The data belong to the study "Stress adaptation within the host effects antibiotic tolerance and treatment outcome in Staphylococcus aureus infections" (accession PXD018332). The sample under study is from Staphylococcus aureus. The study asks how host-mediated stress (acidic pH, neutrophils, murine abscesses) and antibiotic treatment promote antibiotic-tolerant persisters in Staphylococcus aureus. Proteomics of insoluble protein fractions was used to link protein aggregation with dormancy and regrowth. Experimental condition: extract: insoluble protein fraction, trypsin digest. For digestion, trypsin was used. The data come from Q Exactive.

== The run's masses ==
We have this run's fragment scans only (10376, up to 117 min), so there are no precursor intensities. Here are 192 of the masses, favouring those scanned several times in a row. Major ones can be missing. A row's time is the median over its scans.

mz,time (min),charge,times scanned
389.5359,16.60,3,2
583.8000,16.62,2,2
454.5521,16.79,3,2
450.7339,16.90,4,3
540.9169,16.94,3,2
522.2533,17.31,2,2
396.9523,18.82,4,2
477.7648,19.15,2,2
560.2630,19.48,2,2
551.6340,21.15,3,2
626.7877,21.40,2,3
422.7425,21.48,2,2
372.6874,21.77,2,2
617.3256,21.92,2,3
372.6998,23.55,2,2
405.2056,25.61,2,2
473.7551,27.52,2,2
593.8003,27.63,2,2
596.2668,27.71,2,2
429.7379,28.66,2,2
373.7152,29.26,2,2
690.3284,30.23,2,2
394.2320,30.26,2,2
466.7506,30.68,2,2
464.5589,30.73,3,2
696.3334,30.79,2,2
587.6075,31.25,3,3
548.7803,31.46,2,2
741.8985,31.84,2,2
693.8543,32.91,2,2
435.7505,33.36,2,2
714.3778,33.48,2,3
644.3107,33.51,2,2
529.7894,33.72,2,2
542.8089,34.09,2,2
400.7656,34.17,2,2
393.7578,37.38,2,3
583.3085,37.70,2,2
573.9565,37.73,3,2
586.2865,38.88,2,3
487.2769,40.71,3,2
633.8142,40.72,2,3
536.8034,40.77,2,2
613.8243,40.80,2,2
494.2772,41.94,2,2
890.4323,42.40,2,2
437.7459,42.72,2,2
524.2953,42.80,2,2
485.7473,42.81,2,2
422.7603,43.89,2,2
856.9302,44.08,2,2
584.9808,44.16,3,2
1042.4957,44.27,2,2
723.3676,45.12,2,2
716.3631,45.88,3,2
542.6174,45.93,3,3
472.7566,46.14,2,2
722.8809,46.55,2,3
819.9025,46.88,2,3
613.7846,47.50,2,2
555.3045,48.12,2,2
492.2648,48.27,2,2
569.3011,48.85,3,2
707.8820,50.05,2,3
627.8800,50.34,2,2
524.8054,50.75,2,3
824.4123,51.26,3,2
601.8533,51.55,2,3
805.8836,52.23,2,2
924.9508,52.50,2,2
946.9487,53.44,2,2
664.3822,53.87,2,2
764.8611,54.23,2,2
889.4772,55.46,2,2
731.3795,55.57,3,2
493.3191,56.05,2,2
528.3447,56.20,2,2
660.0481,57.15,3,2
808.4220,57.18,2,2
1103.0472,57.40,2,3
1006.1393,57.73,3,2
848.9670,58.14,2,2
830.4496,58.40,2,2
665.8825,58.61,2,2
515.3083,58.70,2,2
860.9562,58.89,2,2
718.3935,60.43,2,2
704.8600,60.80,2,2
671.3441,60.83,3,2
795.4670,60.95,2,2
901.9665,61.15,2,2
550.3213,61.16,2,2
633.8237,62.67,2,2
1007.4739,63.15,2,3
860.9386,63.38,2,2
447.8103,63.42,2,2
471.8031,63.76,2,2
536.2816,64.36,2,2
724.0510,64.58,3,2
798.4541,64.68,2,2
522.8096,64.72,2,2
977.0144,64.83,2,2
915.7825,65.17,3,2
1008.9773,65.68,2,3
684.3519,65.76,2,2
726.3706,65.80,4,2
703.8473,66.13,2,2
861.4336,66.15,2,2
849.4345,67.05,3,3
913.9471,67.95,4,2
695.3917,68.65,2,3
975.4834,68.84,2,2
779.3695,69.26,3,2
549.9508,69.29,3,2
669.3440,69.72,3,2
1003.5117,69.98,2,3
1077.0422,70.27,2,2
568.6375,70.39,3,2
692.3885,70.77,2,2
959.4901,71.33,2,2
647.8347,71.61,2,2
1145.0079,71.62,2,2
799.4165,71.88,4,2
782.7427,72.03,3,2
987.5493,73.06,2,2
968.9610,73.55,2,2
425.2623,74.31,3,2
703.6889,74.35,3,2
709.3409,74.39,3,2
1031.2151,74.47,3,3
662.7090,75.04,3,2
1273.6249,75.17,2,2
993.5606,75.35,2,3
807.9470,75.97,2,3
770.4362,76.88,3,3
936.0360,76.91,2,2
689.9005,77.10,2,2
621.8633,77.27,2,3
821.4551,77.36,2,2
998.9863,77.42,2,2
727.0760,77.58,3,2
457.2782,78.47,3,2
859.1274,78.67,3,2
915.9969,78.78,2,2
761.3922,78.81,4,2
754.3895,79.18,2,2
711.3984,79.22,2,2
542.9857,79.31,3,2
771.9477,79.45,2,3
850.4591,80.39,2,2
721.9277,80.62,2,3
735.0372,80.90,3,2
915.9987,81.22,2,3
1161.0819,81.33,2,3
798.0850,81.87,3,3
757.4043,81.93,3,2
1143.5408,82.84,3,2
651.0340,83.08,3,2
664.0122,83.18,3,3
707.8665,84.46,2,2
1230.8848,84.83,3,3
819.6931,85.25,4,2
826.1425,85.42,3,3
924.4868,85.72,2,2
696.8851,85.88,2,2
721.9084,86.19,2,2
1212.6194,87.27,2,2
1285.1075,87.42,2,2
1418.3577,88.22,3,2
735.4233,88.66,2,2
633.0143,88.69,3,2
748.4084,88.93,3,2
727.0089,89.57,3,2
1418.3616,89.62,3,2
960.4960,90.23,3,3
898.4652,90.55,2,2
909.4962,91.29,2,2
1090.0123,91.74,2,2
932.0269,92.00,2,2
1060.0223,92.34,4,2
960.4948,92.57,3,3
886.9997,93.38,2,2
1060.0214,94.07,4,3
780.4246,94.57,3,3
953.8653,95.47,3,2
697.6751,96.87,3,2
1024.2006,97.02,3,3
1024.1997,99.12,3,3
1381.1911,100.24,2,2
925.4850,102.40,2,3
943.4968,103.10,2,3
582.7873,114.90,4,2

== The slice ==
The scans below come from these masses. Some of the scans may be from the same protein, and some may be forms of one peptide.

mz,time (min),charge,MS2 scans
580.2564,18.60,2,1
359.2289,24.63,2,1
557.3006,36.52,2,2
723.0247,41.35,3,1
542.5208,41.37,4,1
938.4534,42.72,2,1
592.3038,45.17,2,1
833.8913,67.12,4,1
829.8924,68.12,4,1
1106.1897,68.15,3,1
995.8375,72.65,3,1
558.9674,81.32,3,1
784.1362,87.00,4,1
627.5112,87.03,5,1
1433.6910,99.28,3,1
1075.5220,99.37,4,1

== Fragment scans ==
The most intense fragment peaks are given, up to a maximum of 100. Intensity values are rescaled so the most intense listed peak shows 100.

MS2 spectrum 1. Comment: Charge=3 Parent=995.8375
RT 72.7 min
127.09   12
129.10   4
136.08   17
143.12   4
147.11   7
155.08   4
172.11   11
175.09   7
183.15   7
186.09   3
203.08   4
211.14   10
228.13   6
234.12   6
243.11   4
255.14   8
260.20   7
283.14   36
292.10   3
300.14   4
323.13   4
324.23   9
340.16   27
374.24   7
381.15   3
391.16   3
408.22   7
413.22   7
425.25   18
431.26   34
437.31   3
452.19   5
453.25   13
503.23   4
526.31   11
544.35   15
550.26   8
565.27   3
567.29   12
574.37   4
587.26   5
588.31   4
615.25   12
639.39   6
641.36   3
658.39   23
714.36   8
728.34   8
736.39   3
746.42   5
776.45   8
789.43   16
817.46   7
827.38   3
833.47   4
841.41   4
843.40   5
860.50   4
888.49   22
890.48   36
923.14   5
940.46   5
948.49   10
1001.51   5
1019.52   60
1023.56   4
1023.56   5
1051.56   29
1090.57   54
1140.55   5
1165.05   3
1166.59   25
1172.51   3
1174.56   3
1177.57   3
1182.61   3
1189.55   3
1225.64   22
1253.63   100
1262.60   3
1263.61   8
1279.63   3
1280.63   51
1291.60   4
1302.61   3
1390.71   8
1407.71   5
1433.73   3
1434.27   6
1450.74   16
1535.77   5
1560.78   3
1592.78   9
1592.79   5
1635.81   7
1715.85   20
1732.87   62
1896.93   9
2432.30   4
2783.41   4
Annotated peaks: 127.09 -> int PG-CO, 129.10 -> y1-H2O, 136.08 -> Imm-Y, 147.11 -> y1, 155.08 -> int PG, 175.09 -> a2, 183.15 -> int PI-CO, 186.09 -> int GQ, 203.08 -> b2, 211.14 -> int PI, 228.13 -> int IN, 243.11 -> int GQG, 260.20 -> y2, 283.14 -> int PGQ, 300.14 -> b3, 324.23 -> int PII, 340.16 -> int PGQG, 374.24 -> y3, 381.15 -> int HGDA, 391.16 -> int NFE, 413.22 -> b4, 431.26 -> y4, 437.31 -> int PIII, 453.25 -> int PGQGI, 526.31 -> b5, 544.35 -> y5, 567.29 -> int PGQGIN, 574.37 -> int PIIIH, 639.39 -> b6, 641.36 -> y6-NH3, 658.39 -> y6, 776.45 -> b7, 789.43 -> y7, 833.47 -> b8, 890.48 -> y8, 948.49 -> b9, 1090.57 -> b11, 1165.05 -> y22-H2O 2+, 1166.59 -> y10, 1225.64 -> a12, 1253.63 -> b12, 1263.61 -> y11-NH3, 1280.63 -> y11, 1407.71 -> b14, 1450.74 -> y13, 1535.77 -> b15, 1560.78 -> y14-H2O, 1592.79 -> b16, 1635.81 -> y15, 1715.85 -> y16-NH3, 1732.87 -> y16, 2783.41 -> y26
Interpretation: AMPIIIHGDAAYPGQGINFETMNLGNLK
Assignment confidence: confident
Close rivals: -

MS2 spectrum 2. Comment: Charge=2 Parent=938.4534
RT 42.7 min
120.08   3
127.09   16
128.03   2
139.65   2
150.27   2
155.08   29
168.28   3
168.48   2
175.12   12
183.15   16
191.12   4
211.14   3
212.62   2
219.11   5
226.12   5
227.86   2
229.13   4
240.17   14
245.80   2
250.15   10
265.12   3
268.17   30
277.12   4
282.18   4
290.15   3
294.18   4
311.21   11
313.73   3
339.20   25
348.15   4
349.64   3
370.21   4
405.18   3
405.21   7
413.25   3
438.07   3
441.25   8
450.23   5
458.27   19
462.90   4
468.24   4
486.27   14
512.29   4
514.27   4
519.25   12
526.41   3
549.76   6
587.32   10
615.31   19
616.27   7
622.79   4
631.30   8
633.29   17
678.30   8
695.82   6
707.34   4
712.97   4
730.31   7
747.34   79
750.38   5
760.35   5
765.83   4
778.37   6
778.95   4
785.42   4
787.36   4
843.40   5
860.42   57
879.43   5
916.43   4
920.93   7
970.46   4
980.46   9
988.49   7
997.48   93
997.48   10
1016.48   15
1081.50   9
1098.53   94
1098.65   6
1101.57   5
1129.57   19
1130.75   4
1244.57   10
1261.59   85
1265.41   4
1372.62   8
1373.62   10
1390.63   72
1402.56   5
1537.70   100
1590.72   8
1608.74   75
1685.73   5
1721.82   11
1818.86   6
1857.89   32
Annotated peaks: 120.08 -> Imm-F, 127.09 -> a2, 155.08 -> b2, 175.12 -> y1, 183.15 -> int PI-CO, 191.12 -> int AF-CO, 211.14 -> int PI, 219.11 -> int AF, 240.17 -> a3, 250.15 -> b3-H2O, 265.12 -> int YT, 268.17 -> b3, 277.12 -> int FE, 282.18 -> int PIA, 311.21 -> a4, 339.20 -> b4, 348.15 -> int AFE, 405.21 -> y3, 458.27 -> a5, 486.27 -> b5, 519.25 -> y4, 549.76 -> y9 2+, 587.32 -> a6, 615.31 -> b6, 616.27 -> y5-NH3, 622.79 -> y10-NH3 2+, 631.30 -> y10 2+, 633.29 -> y5, 695.82 -> y11 2+, 730.31 -> y6-NH3, 747.34 -> y6, 750.38 -> a7, 760.35 -> y12-H2O 2+, 778.37 -> b7, 843.40 -> y7-NH3, 860.42 -> y7, 879.43 -> b8, 980.46 -> y8-NH3, 988.49 -> a9, 997.48 -> y8, 1016.48 -> b9, 1081.50 -> y9-NH3, 1098.53 -> y9, 1101.57 -> a10, 1129.57 -> b10, 1244.57 -> y10-NH3, 1261.59 -> y10, 1372.62 -> y11-H2O, 1373.62 -> y11-NH3, 1390.63 -> y11, 1537.70 -> y12, 1590.72 -> y13-H2O, 1608.74 -> y13, 1721.82 -> y14, 1818.86 -> y15
Interpretation: GPIAFEYTHINNNTER
Assignment confidence: confident
Close rivals: -

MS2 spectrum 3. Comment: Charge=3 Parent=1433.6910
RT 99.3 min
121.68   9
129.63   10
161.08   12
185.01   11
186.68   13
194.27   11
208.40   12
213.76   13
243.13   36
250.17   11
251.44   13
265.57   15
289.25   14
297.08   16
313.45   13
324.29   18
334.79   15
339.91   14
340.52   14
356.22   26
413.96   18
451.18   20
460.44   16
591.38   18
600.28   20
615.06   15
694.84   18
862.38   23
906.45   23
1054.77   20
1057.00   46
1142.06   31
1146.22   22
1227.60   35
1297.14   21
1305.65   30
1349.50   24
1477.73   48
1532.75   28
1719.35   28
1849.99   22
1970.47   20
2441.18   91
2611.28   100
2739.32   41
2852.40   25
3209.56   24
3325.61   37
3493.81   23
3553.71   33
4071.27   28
Annotated peaks: 243.13 -> b2, 356.22 -> b3, 600.28 -> b5, 862.38 -> b7, 1227.60 -> y10, 1297.14 -> y24-NH3 2+, 1305.65 -> y24 2+, 1532.75 -> y28-NH3 2+, 1719.35 -> y31 2+, 2739.32 -> y25, 2852.40 -> y26, 3209.56 -> y29
Interpretation: LEIEDFDLDQQTLEGISAGIVSDHFADIYDNAYEAILR
Assignment confidence: tentative
Close rivals: -

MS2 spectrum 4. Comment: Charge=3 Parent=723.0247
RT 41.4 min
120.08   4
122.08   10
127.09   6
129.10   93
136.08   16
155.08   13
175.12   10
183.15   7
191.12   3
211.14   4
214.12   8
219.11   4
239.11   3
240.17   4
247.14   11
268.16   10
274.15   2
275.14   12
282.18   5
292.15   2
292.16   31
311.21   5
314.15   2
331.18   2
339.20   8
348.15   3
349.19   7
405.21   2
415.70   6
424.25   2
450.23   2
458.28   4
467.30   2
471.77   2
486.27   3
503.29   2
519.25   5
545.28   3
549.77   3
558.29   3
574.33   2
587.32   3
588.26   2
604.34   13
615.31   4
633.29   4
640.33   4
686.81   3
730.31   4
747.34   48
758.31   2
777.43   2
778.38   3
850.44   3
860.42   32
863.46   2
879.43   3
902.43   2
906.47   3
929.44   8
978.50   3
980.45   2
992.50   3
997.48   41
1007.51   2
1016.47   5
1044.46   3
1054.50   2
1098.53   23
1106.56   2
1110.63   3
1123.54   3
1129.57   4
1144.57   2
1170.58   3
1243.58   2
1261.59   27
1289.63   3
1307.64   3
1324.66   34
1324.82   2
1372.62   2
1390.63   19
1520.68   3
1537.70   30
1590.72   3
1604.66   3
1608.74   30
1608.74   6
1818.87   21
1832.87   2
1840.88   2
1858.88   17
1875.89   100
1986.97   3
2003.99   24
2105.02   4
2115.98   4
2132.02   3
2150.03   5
Against scan 2, the neutral mass is about 291.16 Da heavier. The peaks in common include scan 2's y8, y9, y9 2+, y10, y11, y12, y13 and y15. Shifted by that mass: that scan's b5 to 777.43 (b7 here), b6 to 906.47 (b8 here), b8 to 1170.58 (b10 here), b9 to 1307.64 (b11 here).
Annotated peaks: 120.08 -> Imm-F, 127.09 -> int GP-CO, 136.08 -> Imm-Y, 155.08 -> int GP, 175.12 -> y1, 183.15 -> int PI-CO, 191.12 -> int AF-CO, 211.14 -> int PI, 219.11 -> int AF, 239.11 -> int TH, 268.16 -> int GPI, 274.15 -> b2-H2O, 275.14 -> b2-NH3, 282.18 -> int PIA, 292.16 -> b2, 331.18 -> b3-H2O, 339.20 -> int GPIA, 348.15 -> int AFE, 349.19 -> b3, 405.21 -> y3, 519.25 -> y4, 549.77 -> y9 2+, 558.29 -> int PIAFE, 633.29 -> y5, 686.81 -> y11-H2O 2+, 730.31 -> y6-NH3, 747.34 -> y6, 777.43 -> b7, 860.42 -> y7, 906.47 -> b8, 929.44 -> y16-H2O 2+, 980.45 -> y8-NH3, 997.48 -> y8, 1098.53 -> y9, 1170.58 -> b10, 1243.58 -> y10-H2O, 1261.59 -> y10, 1289.63 -> b11-H2O, 1307.64 -> b11, 1372.62 -> y11-H2O, 1390.63 -> y11, 1520.68 -> y12-NH3, 1537.70 -> y12, 1590.72 -> y13-H2O, 1608.74 -> y13, 1818.87 -> y15, 1858.88 -> y16-NH3, 1875.89 -> y16, 1986.97 -> y17-NH3, 2003.99 -> y17
Interpretation: YKGPIAFEYTHINNNTER
Assignment confidence: confident
Close rivals: -

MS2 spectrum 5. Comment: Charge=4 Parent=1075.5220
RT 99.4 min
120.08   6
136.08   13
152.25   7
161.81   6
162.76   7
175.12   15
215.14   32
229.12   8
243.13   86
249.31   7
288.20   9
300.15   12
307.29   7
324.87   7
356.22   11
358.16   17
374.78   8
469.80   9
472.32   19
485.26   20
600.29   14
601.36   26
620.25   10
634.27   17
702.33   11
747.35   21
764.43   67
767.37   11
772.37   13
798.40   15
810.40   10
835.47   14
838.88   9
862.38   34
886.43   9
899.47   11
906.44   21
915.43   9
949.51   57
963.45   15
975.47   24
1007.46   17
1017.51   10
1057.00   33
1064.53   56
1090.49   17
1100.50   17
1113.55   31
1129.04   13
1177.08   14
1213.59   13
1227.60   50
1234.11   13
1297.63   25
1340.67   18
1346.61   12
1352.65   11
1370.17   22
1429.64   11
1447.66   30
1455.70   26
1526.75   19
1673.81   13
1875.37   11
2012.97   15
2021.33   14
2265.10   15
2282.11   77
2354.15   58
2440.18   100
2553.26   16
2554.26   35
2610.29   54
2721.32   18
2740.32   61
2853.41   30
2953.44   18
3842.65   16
Annotated peaks: 120.08 -> Imm-F, 136.08 -> Imm-Y, 175.12 -> y1, 215.14 -> a2, 229.12 -> int DL, 243.13 -> b2, 288.20 -> y2, 300.15 -> int LEG, 356.22 -> b3, 358.16 -> int IED, 472.32 -> y4, 485.26 -> b4, 600.29 -> b5, 601.36 -> y5, 747.35 -> b6, 764.43 -> y6, 835.47 -> y7, 862.38 -> b7, 949.51 -> y8, 963.45 -> y16 2+, 975.47 -> b8, 1064.53 -> y9, 1090.49 -> b9, 1177.08 -> y21 2+, 1227.60 -> y10, 1340.67 -> y11, 1346.61 -> b11, 1370.17 -> y25 2+, 1429.64 -> b12-H2O, 1447.66 -> b12, 1455.70 -> y12, 1526.75 -> y13, 1673.81 -> y14, 2265.10 -> y20-NH3, 2282.11 -> y20, 2440.18 -> y22, 2553.26 -> y23, 2554.26 -> y23 M+1, 2610.29 -> y24, 2721.32 -> y25-H2O, 2953.44 -> y27
Interpretation: LEIEDFDLDQQTLEGISAGIVSDHFADIYDNAYEAILR
Assignment confidence: confident
Close rivals: -

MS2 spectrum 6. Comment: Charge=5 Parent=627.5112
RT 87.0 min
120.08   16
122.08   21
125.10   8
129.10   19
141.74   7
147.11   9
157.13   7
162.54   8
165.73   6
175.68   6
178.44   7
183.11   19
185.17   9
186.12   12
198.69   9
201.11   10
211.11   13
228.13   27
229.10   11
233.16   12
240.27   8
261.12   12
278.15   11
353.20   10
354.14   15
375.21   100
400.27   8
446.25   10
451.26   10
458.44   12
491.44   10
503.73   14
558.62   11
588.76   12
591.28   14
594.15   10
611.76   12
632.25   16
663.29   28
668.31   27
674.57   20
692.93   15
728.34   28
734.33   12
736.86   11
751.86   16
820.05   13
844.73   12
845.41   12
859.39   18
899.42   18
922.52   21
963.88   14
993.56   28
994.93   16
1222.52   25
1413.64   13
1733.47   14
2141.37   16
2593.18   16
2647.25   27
Annotated peaks: 120.08 -> Imm-F, 129.10 -> y1-H2O, 147.11 -> y1, 211.11 -> b2-NH3, 228.13 -> b2, 261.12 -> y2-NH3, 278.15 -> y2, 354.14 -> int HTD, 375.21 -> y3, 451.26 -> int VLTH, 503.73 -> y8 2+, 591.28 -> y5, 611.76 -> y10 2+, 668.31 -> y11 2+, 728.34 -> y6, 859.39 -> y7, 1222.52 -> y10, 2593.18 -> y21
Interpretation: LNVLTHVLEKPYEMMISEFMHTDPMK
Assignment confidence: fairly confident
Close rivals: -

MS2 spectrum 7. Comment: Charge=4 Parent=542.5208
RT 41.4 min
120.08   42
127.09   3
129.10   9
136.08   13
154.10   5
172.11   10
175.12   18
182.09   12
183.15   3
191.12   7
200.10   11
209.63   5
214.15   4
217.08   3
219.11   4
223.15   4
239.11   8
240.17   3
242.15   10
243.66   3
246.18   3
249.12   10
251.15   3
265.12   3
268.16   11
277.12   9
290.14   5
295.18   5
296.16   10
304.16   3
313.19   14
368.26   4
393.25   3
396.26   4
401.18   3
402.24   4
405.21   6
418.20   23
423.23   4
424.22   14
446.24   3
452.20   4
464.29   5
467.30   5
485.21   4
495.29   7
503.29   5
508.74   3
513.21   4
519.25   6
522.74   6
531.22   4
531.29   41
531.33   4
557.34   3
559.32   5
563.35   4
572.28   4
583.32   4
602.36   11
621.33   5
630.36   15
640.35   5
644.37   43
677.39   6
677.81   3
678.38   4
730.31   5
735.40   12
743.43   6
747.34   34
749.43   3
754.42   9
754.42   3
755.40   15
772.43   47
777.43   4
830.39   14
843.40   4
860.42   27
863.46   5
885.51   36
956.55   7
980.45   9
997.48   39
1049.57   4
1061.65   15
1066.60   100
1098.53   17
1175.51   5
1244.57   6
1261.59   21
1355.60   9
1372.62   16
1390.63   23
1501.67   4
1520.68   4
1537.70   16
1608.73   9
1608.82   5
The same neutral mass as scan 4, in a different charge state and at about the same time. The peaks in common include scan 4's y6, y7, y8, y9, y10, y11, y12 and y13.
Annotated peaks: 120.08 -> Imm-F, 136.08 -> Imm-Y, 175.12 -> y1, 268.16 -> int GPI, 304.16 -> y2, 396.26 -> int KGPI, 405.21 -> y3, 446.24 -> b4, 519.25 -> y4, 531.22 -> int EYTH, 531.33 -> a5, 559.32 -> b5, 602.36 -> a6, 630.36 -> b6, 730.31 -> y6-NH3, 747.34 -> y6, 749.43 -> a7, 777.43 -> b7, 843.40 -> y7-NH3, 860.42 -> y7, 980.45 -> y8-NH3, 997.48 -> y8, 1098.53 -> y9, 1244.57 -> y10-NH3, 1261.59 -> y10, 1372.62 -> y11-H2O, 1390.63 -> y11, 1520.68 -> y12-NH3, 1537.70 -> y12, 1608.73 -> y13
Interpretation: YKGPIAFEYTHINNNTER
Assignment confidence: confident
Close rivals: -

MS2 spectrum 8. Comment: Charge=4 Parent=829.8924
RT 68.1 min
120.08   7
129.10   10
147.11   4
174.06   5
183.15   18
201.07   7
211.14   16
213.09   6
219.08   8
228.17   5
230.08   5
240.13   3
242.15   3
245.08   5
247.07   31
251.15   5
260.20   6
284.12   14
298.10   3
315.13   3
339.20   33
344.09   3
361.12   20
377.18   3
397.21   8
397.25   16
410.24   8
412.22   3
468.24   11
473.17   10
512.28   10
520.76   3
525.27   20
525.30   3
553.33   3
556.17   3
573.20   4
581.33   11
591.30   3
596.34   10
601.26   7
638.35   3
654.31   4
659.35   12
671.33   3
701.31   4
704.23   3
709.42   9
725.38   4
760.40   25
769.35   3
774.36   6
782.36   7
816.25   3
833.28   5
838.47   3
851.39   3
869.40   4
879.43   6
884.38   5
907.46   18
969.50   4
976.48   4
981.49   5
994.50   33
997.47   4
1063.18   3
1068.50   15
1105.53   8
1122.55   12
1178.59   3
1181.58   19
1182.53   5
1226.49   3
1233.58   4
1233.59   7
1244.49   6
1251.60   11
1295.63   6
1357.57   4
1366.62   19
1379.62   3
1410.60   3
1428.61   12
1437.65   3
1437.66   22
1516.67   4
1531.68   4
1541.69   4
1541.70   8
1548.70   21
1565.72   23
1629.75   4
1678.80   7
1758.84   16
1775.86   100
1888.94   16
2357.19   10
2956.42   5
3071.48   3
Annotated peaks: 120.08 -> Imm-F, 129.10 -> y1-H2O, 147.11 -> y1, 183.15 -> int LP-CO, 211.14 -> int LP, 213.09 -> int PD, 219.08 -> a2, 230.08 -> int DN, 242.15 -> int LQ, 245.08 -> int DE, 247.07 -> b2, 251.15 -> int HL, 260.20 -> y2, 284.12 -> int PAD, 315.13 -> int QAD, 339.20 -> int PLQ, 344.09 -> b3-NH3, 361.12 -> b3, 397.21 -> int PADL, 397.25 -> y3, 410.24 -> int PLQA, 412.22 -> int KPAD, 468.24 -> int PADLA, 473.17 -> int PDME, 512.28 -> y4, 525.27 -> int PLQAD, 556.17 -> b5-NH3, 573.20 -> b5, 581.33 -> int PADLAL, 601.26 -> int PDMEK, 654.31 -> int PLQADE, 659.35 -> y5, 704.23 -> b6, 760.40 -> y6, 774.36 -> y13-H2O 2+, 816.25 -> b7-NH3, 833.28 -> b7, 879.43 -> y15-H2O 2+, 907.46 -> y7, 976.48 -> y8-H2O, 994.50 -> y8, 1105.53 -> y9-NH3, 1122.55 -> y9, 1178.59 -> y21 2+, 1233.59 -> y10-H2O, 1244.49 -> b11, 1251.60 -> y10, 1357.57 -> b12, 1366.62 -> y11, 1410.60 -> b13-H2O, 1428.61 -> b13, 1437.66 -> y12, 1541.70 -> b14, 1548.70 -> y13-NH3, 1565.72 -> y13, 1678.80 -> y14, 1758.84 -> y15-NH3, 1775.86 -> y15, 1888.94 -> y16, 2956.42 -> y26
Interpretation: MDNPDMEKPADLALPLQADEQSFTFDHLK
Assignment confidence: confident
Close rivals: -

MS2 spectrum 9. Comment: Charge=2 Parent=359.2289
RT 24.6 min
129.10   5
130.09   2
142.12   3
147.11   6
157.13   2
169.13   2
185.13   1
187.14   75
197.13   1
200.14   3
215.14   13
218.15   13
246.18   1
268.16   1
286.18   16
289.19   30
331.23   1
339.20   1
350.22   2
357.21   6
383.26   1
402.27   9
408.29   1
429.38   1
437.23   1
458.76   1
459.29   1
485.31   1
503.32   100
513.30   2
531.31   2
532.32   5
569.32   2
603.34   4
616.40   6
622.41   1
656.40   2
Annotated peaks: 129.10 -> y1-H2O, 130.09 -> y1-NH3, 147.11 -> y1, 157.13 -> int IA-CO, 185.13 -> int IA, 187.14 -> a2, 197.13 -> b2-H2O, 200.14 -> y2-H2O, 215.14 -> b2, 218.15 -> y2, 268.16 -> int TIA-H2O, 286.18 -> int TIA, 289.19 -> y3, 350.22 -> precursor-H2O 2+, 357.21 -> int TIAA, 402.27 -> y4, 485.31 -> y5-H2O, 503.32 -> y5, 616.40 -> y6
Interpretation: TITIAAK
Assignment confidence: confident
Close rivals: -

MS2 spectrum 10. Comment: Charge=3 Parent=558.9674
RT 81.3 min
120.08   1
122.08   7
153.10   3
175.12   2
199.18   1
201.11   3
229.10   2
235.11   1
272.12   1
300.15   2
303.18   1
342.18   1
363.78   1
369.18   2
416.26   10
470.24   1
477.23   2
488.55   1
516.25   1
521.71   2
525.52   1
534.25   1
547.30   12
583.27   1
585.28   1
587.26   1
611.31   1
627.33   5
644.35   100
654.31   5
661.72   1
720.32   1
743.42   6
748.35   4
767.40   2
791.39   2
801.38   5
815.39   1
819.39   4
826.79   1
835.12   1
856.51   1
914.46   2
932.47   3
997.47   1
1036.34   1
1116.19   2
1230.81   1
Annotated peaks: 120.08 -> Imm-F, 175.12 -> y1, 201.11 -> int PM-CO, 229.10 -> int PM, 235.11 -> b2, 272.12 -> int GVD, 300.15 -> int IEG, 303.18 -> y2, 342.18 -> int PML, 416.26 -> y3, 470.24 -> int PMLQ, 477.23 -> b4, 516.25 -> b5-H2O, 534.25 -> b5, 547.30 -> y4, 627.33 -> y5-NH3, 644.35 -> y5, 743.42 -> y6, 748.35 -> b7, 791.39 -> a8, 801.38 -> b8-H2O, 819.39 -> b8, 856.51 -> y7, 914.46 -> b9-H2O, 932.47 -> b9
Interpretation: FSIEGVDALVPMLQR
Assignment confidence: confident
Close rivals: -

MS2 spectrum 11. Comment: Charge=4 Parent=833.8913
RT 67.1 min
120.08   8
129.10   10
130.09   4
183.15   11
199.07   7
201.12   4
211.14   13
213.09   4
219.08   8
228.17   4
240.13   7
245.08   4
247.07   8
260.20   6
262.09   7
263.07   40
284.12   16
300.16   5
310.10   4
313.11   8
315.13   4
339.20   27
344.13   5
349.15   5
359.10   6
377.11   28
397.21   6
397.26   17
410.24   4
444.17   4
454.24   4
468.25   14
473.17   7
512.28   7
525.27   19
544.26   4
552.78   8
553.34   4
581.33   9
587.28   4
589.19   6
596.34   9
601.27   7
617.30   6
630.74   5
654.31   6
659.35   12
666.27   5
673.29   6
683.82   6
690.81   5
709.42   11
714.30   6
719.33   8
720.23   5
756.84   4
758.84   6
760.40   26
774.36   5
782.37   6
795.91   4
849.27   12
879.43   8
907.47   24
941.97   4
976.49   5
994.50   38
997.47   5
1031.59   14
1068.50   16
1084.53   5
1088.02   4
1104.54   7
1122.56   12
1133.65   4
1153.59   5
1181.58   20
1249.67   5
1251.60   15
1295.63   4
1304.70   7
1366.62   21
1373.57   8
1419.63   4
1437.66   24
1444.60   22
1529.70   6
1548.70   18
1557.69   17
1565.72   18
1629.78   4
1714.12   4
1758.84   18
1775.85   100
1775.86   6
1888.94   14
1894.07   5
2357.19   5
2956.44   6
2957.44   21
Against scan 8, this peptide measures about 16.00 Da heavier. The peaks in common include scan 8's y9, y10, y11, y12, y13, y15, y16 and y26. Moved by the same mass: scan 8's b2 to 263.07, b3 to 377.11, b5 to 589.19, b6 to 720.23, b7 to 849.27.
Annotated peaks: 120.08 -> Imm-F, 129.10 -> y1-H2O, 130.09 -> y1-NH3, 183.15 -> int LP-CO, 199.07 -> b2-CH4SO, 211.14 -> int LP, 213.09 -> int PD, 219.08 -> int DM-CO, 245.08 -> int DE, 247.07 -> int DM, 260.20 -> y2, 263.07 -> b2, 284.12 -> int PAD, 300.16 -> int ADL, 313.11 -> b3-CH4SO, 315.13 -> int QAD, 339.20 -> int PLQ, 344.13 -> int PDM, 359.10 -> b3-H2O, 377.11 -> b3, 397.21 -> int PADL, 397.26 -> y3, 410.24 -> int PLQA, 444.17 -> int QADE, 454.24 -> y7 2+, 468.25 -> int PADLA, 473.17 -> int PDME, 512.28 -> y4, 525.27 -> int PLQAD, 552.78 -> y9-H2O 2+, 581.33 -> int PADLAL, 589.19 -> b5, 601.27 -> int PDMEK, 617.30 -> y10-H2O 2+, 630.74 -> b11 2+, 654.31 -> int PLQADE, 659.35 -> y5, 683.82 -> y11 2+, 714.30 -> b13-NH3 2+, 719.33 -> y12 2+, 720.23 -> b6, 760.40 -> y6, 774.36 -> y13-H2O 2+, 849.27 -> b7, 879.43 -> y15-H2O 2+, 907.47 -> y7, 976.49 -> y8-H2O, 994.50 -> y8, 1104.54 -> y9-H2O, 1122.56 -> y9, 1251.60 -> y10, 1366.62 -> y11, 1373.57 -> b12, 1437.66 -> y12, 1444.60 -> b13, 1529.70 -> a14, 1548.70 -> y13-NH3, 1557.69 -> b14, 1565.72 -> y13, 1758.84 -> y15-NH3, 1775.86 -> y15, 1888.94 -> y16, 2956.44 -> y26, 2957.44 -> y26 M+1
Interpretation: M[Oxidation]DNPDMEKPADLALPLQADEQSFTFDHLK
Assignment confidence: confident
Close rivals: -

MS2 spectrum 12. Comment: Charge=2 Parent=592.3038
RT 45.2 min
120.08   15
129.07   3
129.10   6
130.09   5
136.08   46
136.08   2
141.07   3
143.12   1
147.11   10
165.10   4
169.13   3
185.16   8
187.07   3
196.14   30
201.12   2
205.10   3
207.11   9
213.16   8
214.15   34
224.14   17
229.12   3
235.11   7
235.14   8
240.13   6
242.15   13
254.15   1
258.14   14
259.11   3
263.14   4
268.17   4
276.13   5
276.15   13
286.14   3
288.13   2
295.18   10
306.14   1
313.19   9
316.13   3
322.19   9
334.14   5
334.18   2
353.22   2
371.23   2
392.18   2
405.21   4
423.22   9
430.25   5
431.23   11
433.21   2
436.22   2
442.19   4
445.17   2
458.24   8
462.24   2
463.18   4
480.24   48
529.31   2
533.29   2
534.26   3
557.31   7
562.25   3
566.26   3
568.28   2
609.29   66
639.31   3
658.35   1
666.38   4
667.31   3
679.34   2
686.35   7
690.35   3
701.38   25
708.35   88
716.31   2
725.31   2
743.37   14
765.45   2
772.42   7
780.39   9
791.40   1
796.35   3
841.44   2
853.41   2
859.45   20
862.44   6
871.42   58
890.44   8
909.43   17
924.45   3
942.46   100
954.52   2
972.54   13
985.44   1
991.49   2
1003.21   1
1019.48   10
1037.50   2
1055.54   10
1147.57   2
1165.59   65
Annotated peaks: 120.08 -> Imm-F, 129.10 -> y1-H2O, 130.09 -> y1-NH3, 136.08 -> Imm-Y, 147.11 -> y1, 187.07 -> int EG, 201.12 -> int VE-CO, 205.10 -> int GF, 207.11 -> int AY-CO, 214.15 -> a2, 224.14 -> b2-H2O, 229.12 -> int VE, 235.11 -> int AY, 235.14 -> int YV-CO, 242.15 -> b2, 258.14 -> y2-H2O, 263.14 -> int YV, 276.15 -> y2, 286.14 -> int VEG, 295.18 -> b3-H2O, 313.19 -> b3, 316.13 -> int EGF-H2O, 334.14 -> int EGF, 334.18 -> int AYV, 392.18 -> int YVE, 405.21 -> y3-H2O, 423.22 -> y3, 433.21 -> int VEGF, 436.22 -> y7 2+, 458.24 -> b4-H2O, 462.24 -> y4-H2O, 463.18 -> int EGFE, 480.24 -> y4, 557.31 -> b5-H2O, 609.29 -> y5, 686.35 -> b6-H2O, 690.35 -> y6-H2O, 708.35 -> y6, 743.37 -> b7-H2O, 853.41 -> y7-H2O, 871.42 -> y7, 890.44 -> b8-H2O, 924.45 -> y8-H2O, 942.46 -> y8, 1019.48 -> b9-H2O, 1037.50 -> b9, 1055.54 -> y9
Interpretation: QLAYVEGFEK
Assignment confidence: confident
Close rivals: -
Further peaks fit a co-eluting peptide: VLISAPATGDLK/2 at m/z 592.85, with 213.16 -> b2, 533.29 -> y5, 701.38 -> y7, 772.42 -> y8, 859.45 -> y9, 972.54 -> y10

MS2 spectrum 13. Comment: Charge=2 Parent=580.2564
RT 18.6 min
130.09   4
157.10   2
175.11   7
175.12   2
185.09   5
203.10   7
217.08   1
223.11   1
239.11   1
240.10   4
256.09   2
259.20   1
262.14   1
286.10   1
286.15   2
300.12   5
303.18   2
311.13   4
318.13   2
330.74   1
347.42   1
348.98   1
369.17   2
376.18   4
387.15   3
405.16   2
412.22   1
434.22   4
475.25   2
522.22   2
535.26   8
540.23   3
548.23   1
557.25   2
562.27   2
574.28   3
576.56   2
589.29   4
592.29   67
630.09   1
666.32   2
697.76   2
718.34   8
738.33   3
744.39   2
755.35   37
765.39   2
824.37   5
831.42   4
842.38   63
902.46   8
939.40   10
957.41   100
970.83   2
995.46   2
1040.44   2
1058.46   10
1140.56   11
Annotated peaks: 175.11 -> a2, 175.12 -> y1, 185.09 -> b2-H2O, 203.10 -> b2, 217.08 -> int TD, 286.15 -> y2-NH3, 300.12 -> b3-H2O, 303.18 -> y2, 318.13 -> b3, 369.17 -> y6-H2O 2+, 387.15 -> b4-H2O, 405.16 -> b4, 434.22 -> y3, 535.26 -> y4, 574.28 -> y5-H2O, 592.29 -> y5, 738.33 -> y6-NH3, 755.35 -> y6, 824.37 -> y7-H2O, 842.38 -> y7, 939.40 -> y8-H2O, 957.41 -> y8, 1040.44 -> y9-H2O, 1058.46 -> y9
Interpretation: TTDSYGTMQR
Assignment confidence: confident
Close rivals: -

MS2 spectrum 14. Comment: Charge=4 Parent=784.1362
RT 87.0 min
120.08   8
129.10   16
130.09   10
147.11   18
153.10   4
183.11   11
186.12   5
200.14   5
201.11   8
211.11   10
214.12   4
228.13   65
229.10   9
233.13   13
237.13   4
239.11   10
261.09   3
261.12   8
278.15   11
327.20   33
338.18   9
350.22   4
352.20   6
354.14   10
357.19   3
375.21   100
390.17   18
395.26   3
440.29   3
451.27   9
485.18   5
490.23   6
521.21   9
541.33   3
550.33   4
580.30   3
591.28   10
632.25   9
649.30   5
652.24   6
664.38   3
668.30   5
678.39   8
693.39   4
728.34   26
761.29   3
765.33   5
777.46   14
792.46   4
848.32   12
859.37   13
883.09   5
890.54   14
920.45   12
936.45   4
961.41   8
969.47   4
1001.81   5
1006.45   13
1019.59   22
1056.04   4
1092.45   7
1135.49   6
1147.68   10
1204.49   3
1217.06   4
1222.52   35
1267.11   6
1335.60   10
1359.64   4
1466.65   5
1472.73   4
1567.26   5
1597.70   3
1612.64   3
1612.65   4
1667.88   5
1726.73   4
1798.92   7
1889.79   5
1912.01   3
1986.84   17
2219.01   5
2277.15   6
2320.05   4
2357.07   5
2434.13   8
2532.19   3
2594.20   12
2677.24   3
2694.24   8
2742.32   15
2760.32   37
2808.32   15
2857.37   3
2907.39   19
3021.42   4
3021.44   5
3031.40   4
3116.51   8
Same neutral mass as scan 6, at another charge and at about the same time. Shared peaks include scan 6's y1, y2, y3, y5, y6, y7, y10 and y11 2+.
Annotated peaks: 120.08 -> Imm-F, 129.10 -> y1-H2O, 130.09 -> y1-NH3, 147.11 -> y1, 186.12 -> int NV-CO, 200.14 -> a2, 201.11 -> int PM-CO, 211.11 -> b2-NH3, 214.12 -> int NV, 228.13 -> b2, 229.10 -> int PM, 237.13 -> int HV, 239.11 -> int TH, 261.09 -> int EM, 261.12 -> y2-NH3, 278.15 -> y2, 327.20 -> b3, 338.18 -> int THV, 350.22 -> int HVL, 352.20 -> int LTH, 354.14 -> int HTD, 357.19 -> y3-H2O, 375.21 -> y3, 390.17 -> int PYE, 440.29 -> b4, 451.27 -> int VLTH, 485.18 -> int MHTD, 490.23 -> y4, 521.21 -> int PYEM, 541.33 -> b5, 591.28 -> y5, 652.24 -> int PYEMM, 668.30 -> y11 2+, 678.39 -> b6, 728.34 -> y6, 765.33 -> int PYEMMI, 777.46 -> b7, 859.37 -> y7, 890.54 -> b8, 920.45 -> b23 3+, 936.45 -> y23 3+, 969.47 -> y24 3+, 1006.45 -> y8, 1019.59 -> b9, 1056.04 -> b18-NH3 2+, 1135.49 -> y9, 1147.68 -> b10, 1222.52 -> y10, 1335.60 -> y11, 1466.65 -> y12, 1567.26 -> precursor 2+, 1667.88 -> b14, 1726.73 -> y14, 1798.92 -> b15, 1889.79 -> y15, 1912.01 -> b16, 1986.84 -> y16, 2357.07 -> y19, 2694.24 -> y22
Interpretation: LNVLTHVLEKPYEMMISEFMHTDPMK
Assignment confidence: confident
Close rivals: -

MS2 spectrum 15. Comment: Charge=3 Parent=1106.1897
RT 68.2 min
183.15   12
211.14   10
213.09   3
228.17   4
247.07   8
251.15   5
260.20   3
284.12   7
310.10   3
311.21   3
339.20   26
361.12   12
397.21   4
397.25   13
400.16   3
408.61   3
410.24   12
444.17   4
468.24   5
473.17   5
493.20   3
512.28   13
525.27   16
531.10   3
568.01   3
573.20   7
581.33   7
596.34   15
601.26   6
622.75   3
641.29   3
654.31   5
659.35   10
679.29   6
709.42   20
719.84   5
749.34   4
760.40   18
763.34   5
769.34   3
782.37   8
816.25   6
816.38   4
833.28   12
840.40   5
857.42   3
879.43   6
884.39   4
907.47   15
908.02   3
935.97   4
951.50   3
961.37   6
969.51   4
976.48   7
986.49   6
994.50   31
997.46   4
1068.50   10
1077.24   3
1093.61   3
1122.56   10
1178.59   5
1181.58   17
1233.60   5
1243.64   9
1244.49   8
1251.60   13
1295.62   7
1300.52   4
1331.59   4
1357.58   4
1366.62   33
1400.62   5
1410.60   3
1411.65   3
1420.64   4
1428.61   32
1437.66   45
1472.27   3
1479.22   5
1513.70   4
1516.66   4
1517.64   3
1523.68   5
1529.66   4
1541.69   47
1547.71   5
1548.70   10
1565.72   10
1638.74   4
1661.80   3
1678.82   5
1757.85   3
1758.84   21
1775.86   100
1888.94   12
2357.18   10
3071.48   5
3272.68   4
Same neutral mass as scan 8, in a different charge state and at about the same time. Recurring here: that scan's y10, y11, y12, y13, y14, y15, y16 and y21 2+.
Annotated peaks: 183.15 -> int LP-CO, 211.14 -> int LP, 213.09 -> int PD, 247.07 -> b2, 251.15 -> int HL, 260.20 -> y2, 284.12 -> int PAD, 339.20 -> int PLQ, 361.12 -> b3, 397.21 -> int PADL, 397.25 -> y3, 400.16 -> int FDH, 410.24 -> int PLQA, 444.17 -> int QADE, 468.24 -> int PADLA, 473.17 -> int PDME, 512.28 -> y4, 525.27 -> int PLQAD, 573.20 -> b5, 581.33 -> int PADLAL, 601.26 -> int PDMEK, 622.75 -> b11 2+, 654.31 -> int PLQADE, 659.35 -> y5, 679.29 -> b12 2+, 760.40 -> y6, 816.25 -> b7-NH3, 833.28 -> b7, 879.43 -> y15-H2O 2+, 907.47 -> y7, 935.97 -> y16-H2O 2+, 961.37 -> b8, 976.48 -> y8-H2O, 994.50 -> y8, 1122.56 -> y9, 1178.59 -> y21 2+, 1233.60 -> y10-H2O, 1244.49 -> b11, 1251.60 -> y10, 1357.58 -> b12, 1366.62 -> y11, 1400.62 -> a13, 1410.60 -> b13-H2O, 1420.64 -> y12-NH3, 1428.61 -> b13, 1437.66 -> y12, 1513.70 -> a14, 1523.68 -> b14-H2O, 1541.69 -> b14, 1547.71 -> y13-H2O, 1548.70 -> y13-NH3, 1565.72 -> y13, 1638.74 -> b15, 1678.82 -> y14, 1757.85 -> y15-H2O, 1758.84 -> y15-NH3, 1775.86 -> y15, 1888.94 -> y16
Interpretation: MDNPDMEKPADLALPLQADEQSFTFDHLK
Assignment confidence: confident
Close rivals: -

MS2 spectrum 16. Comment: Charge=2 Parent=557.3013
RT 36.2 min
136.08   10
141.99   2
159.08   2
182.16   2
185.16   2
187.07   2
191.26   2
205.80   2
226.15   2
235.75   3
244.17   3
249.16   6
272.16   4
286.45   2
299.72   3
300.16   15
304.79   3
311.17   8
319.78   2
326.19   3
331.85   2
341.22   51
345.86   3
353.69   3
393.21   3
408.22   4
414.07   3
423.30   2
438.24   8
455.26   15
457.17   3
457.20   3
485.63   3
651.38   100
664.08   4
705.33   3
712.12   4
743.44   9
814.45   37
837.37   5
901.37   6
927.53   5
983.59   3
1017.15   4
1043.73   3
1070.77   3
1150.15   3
Annotated peaks: 136.08 -> Imm-Y, 159.08 -> a2, 187.07 -> b2, 226.15 -> y2-H2O, 244.17 -> y2, 272.16 -> a3, 300.16 -> b3, 311.17 -> int PVN, 326.19 -> y6 2+, 341.22 -> y3, 408.22 -> int PVNP, 438.24 -> y4-NH3, 455.26 -> y4, 651.38 -> y6, 814.45 -> y7, 927.53 -> y8
Interpretation: ADIYPVNPPK
Assignment confidence: confident
Close rivals: -

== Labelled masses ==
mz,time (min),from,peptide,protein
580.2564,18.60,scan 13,TTDSYGTMQR,odhA
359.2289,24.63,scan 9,TITIAAK,odhA
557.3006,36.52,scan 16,ADIYPVNPPK,odhA
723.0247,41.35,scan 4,YKGPIAFEYTHINNNTER,odhA
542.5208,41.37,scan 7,YKGPIAFEYTHINNNTER,odhA
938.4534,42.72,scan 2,GPIAFEYTHINNNTER,odhA
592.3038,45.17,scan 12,QLAYVEGFEK,odhA
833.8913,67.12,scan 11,M[Oxidation]DNPDMEKPADLALPLQADEQSFTFDHLK,a variant or close relative of odhA
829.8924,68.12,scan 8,MDNPDMEKPADLALPLQADEQSFTFDHLK,a variant or close relative of odhA
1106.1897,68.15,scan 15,MDNPDMEKPADLALPLQADEQSFTFDHLK,a variant or close relative of odhA
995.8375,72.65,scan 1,AMPIIIHGDAAYPGQGINFETMNLGNLK,odhA
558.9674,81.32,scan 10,FSIEGVDALVPMLQR,odhA
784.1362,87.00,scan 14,LNVLTHVLEKPYEMMISEFMHTDPMK,odhA
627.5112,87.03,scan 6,LNVLTHVLEKPYEMMISEFMHTDPMK,odhA
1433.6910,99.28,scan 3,LEIEDFDLDQQTLEGISAGIVSDHFADIYDNAYEAILR (uncertain),"odhA, if the peptide is right"
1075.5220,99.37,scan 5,LEIEDFDLDQQTLEGISAGIVSDHFADIYDNAYEAILR,odhA

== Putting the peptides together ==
- Scans 1, 2, 4, 5, 6, 7, 8, 9, 10, 11, 12, 13, 14, 15 and 16: 11 peptides of 2-oxoglutarate dehydrogenase E1 component (odhA, Q931R8) or of its close relatives. Scan 3 may belong here too.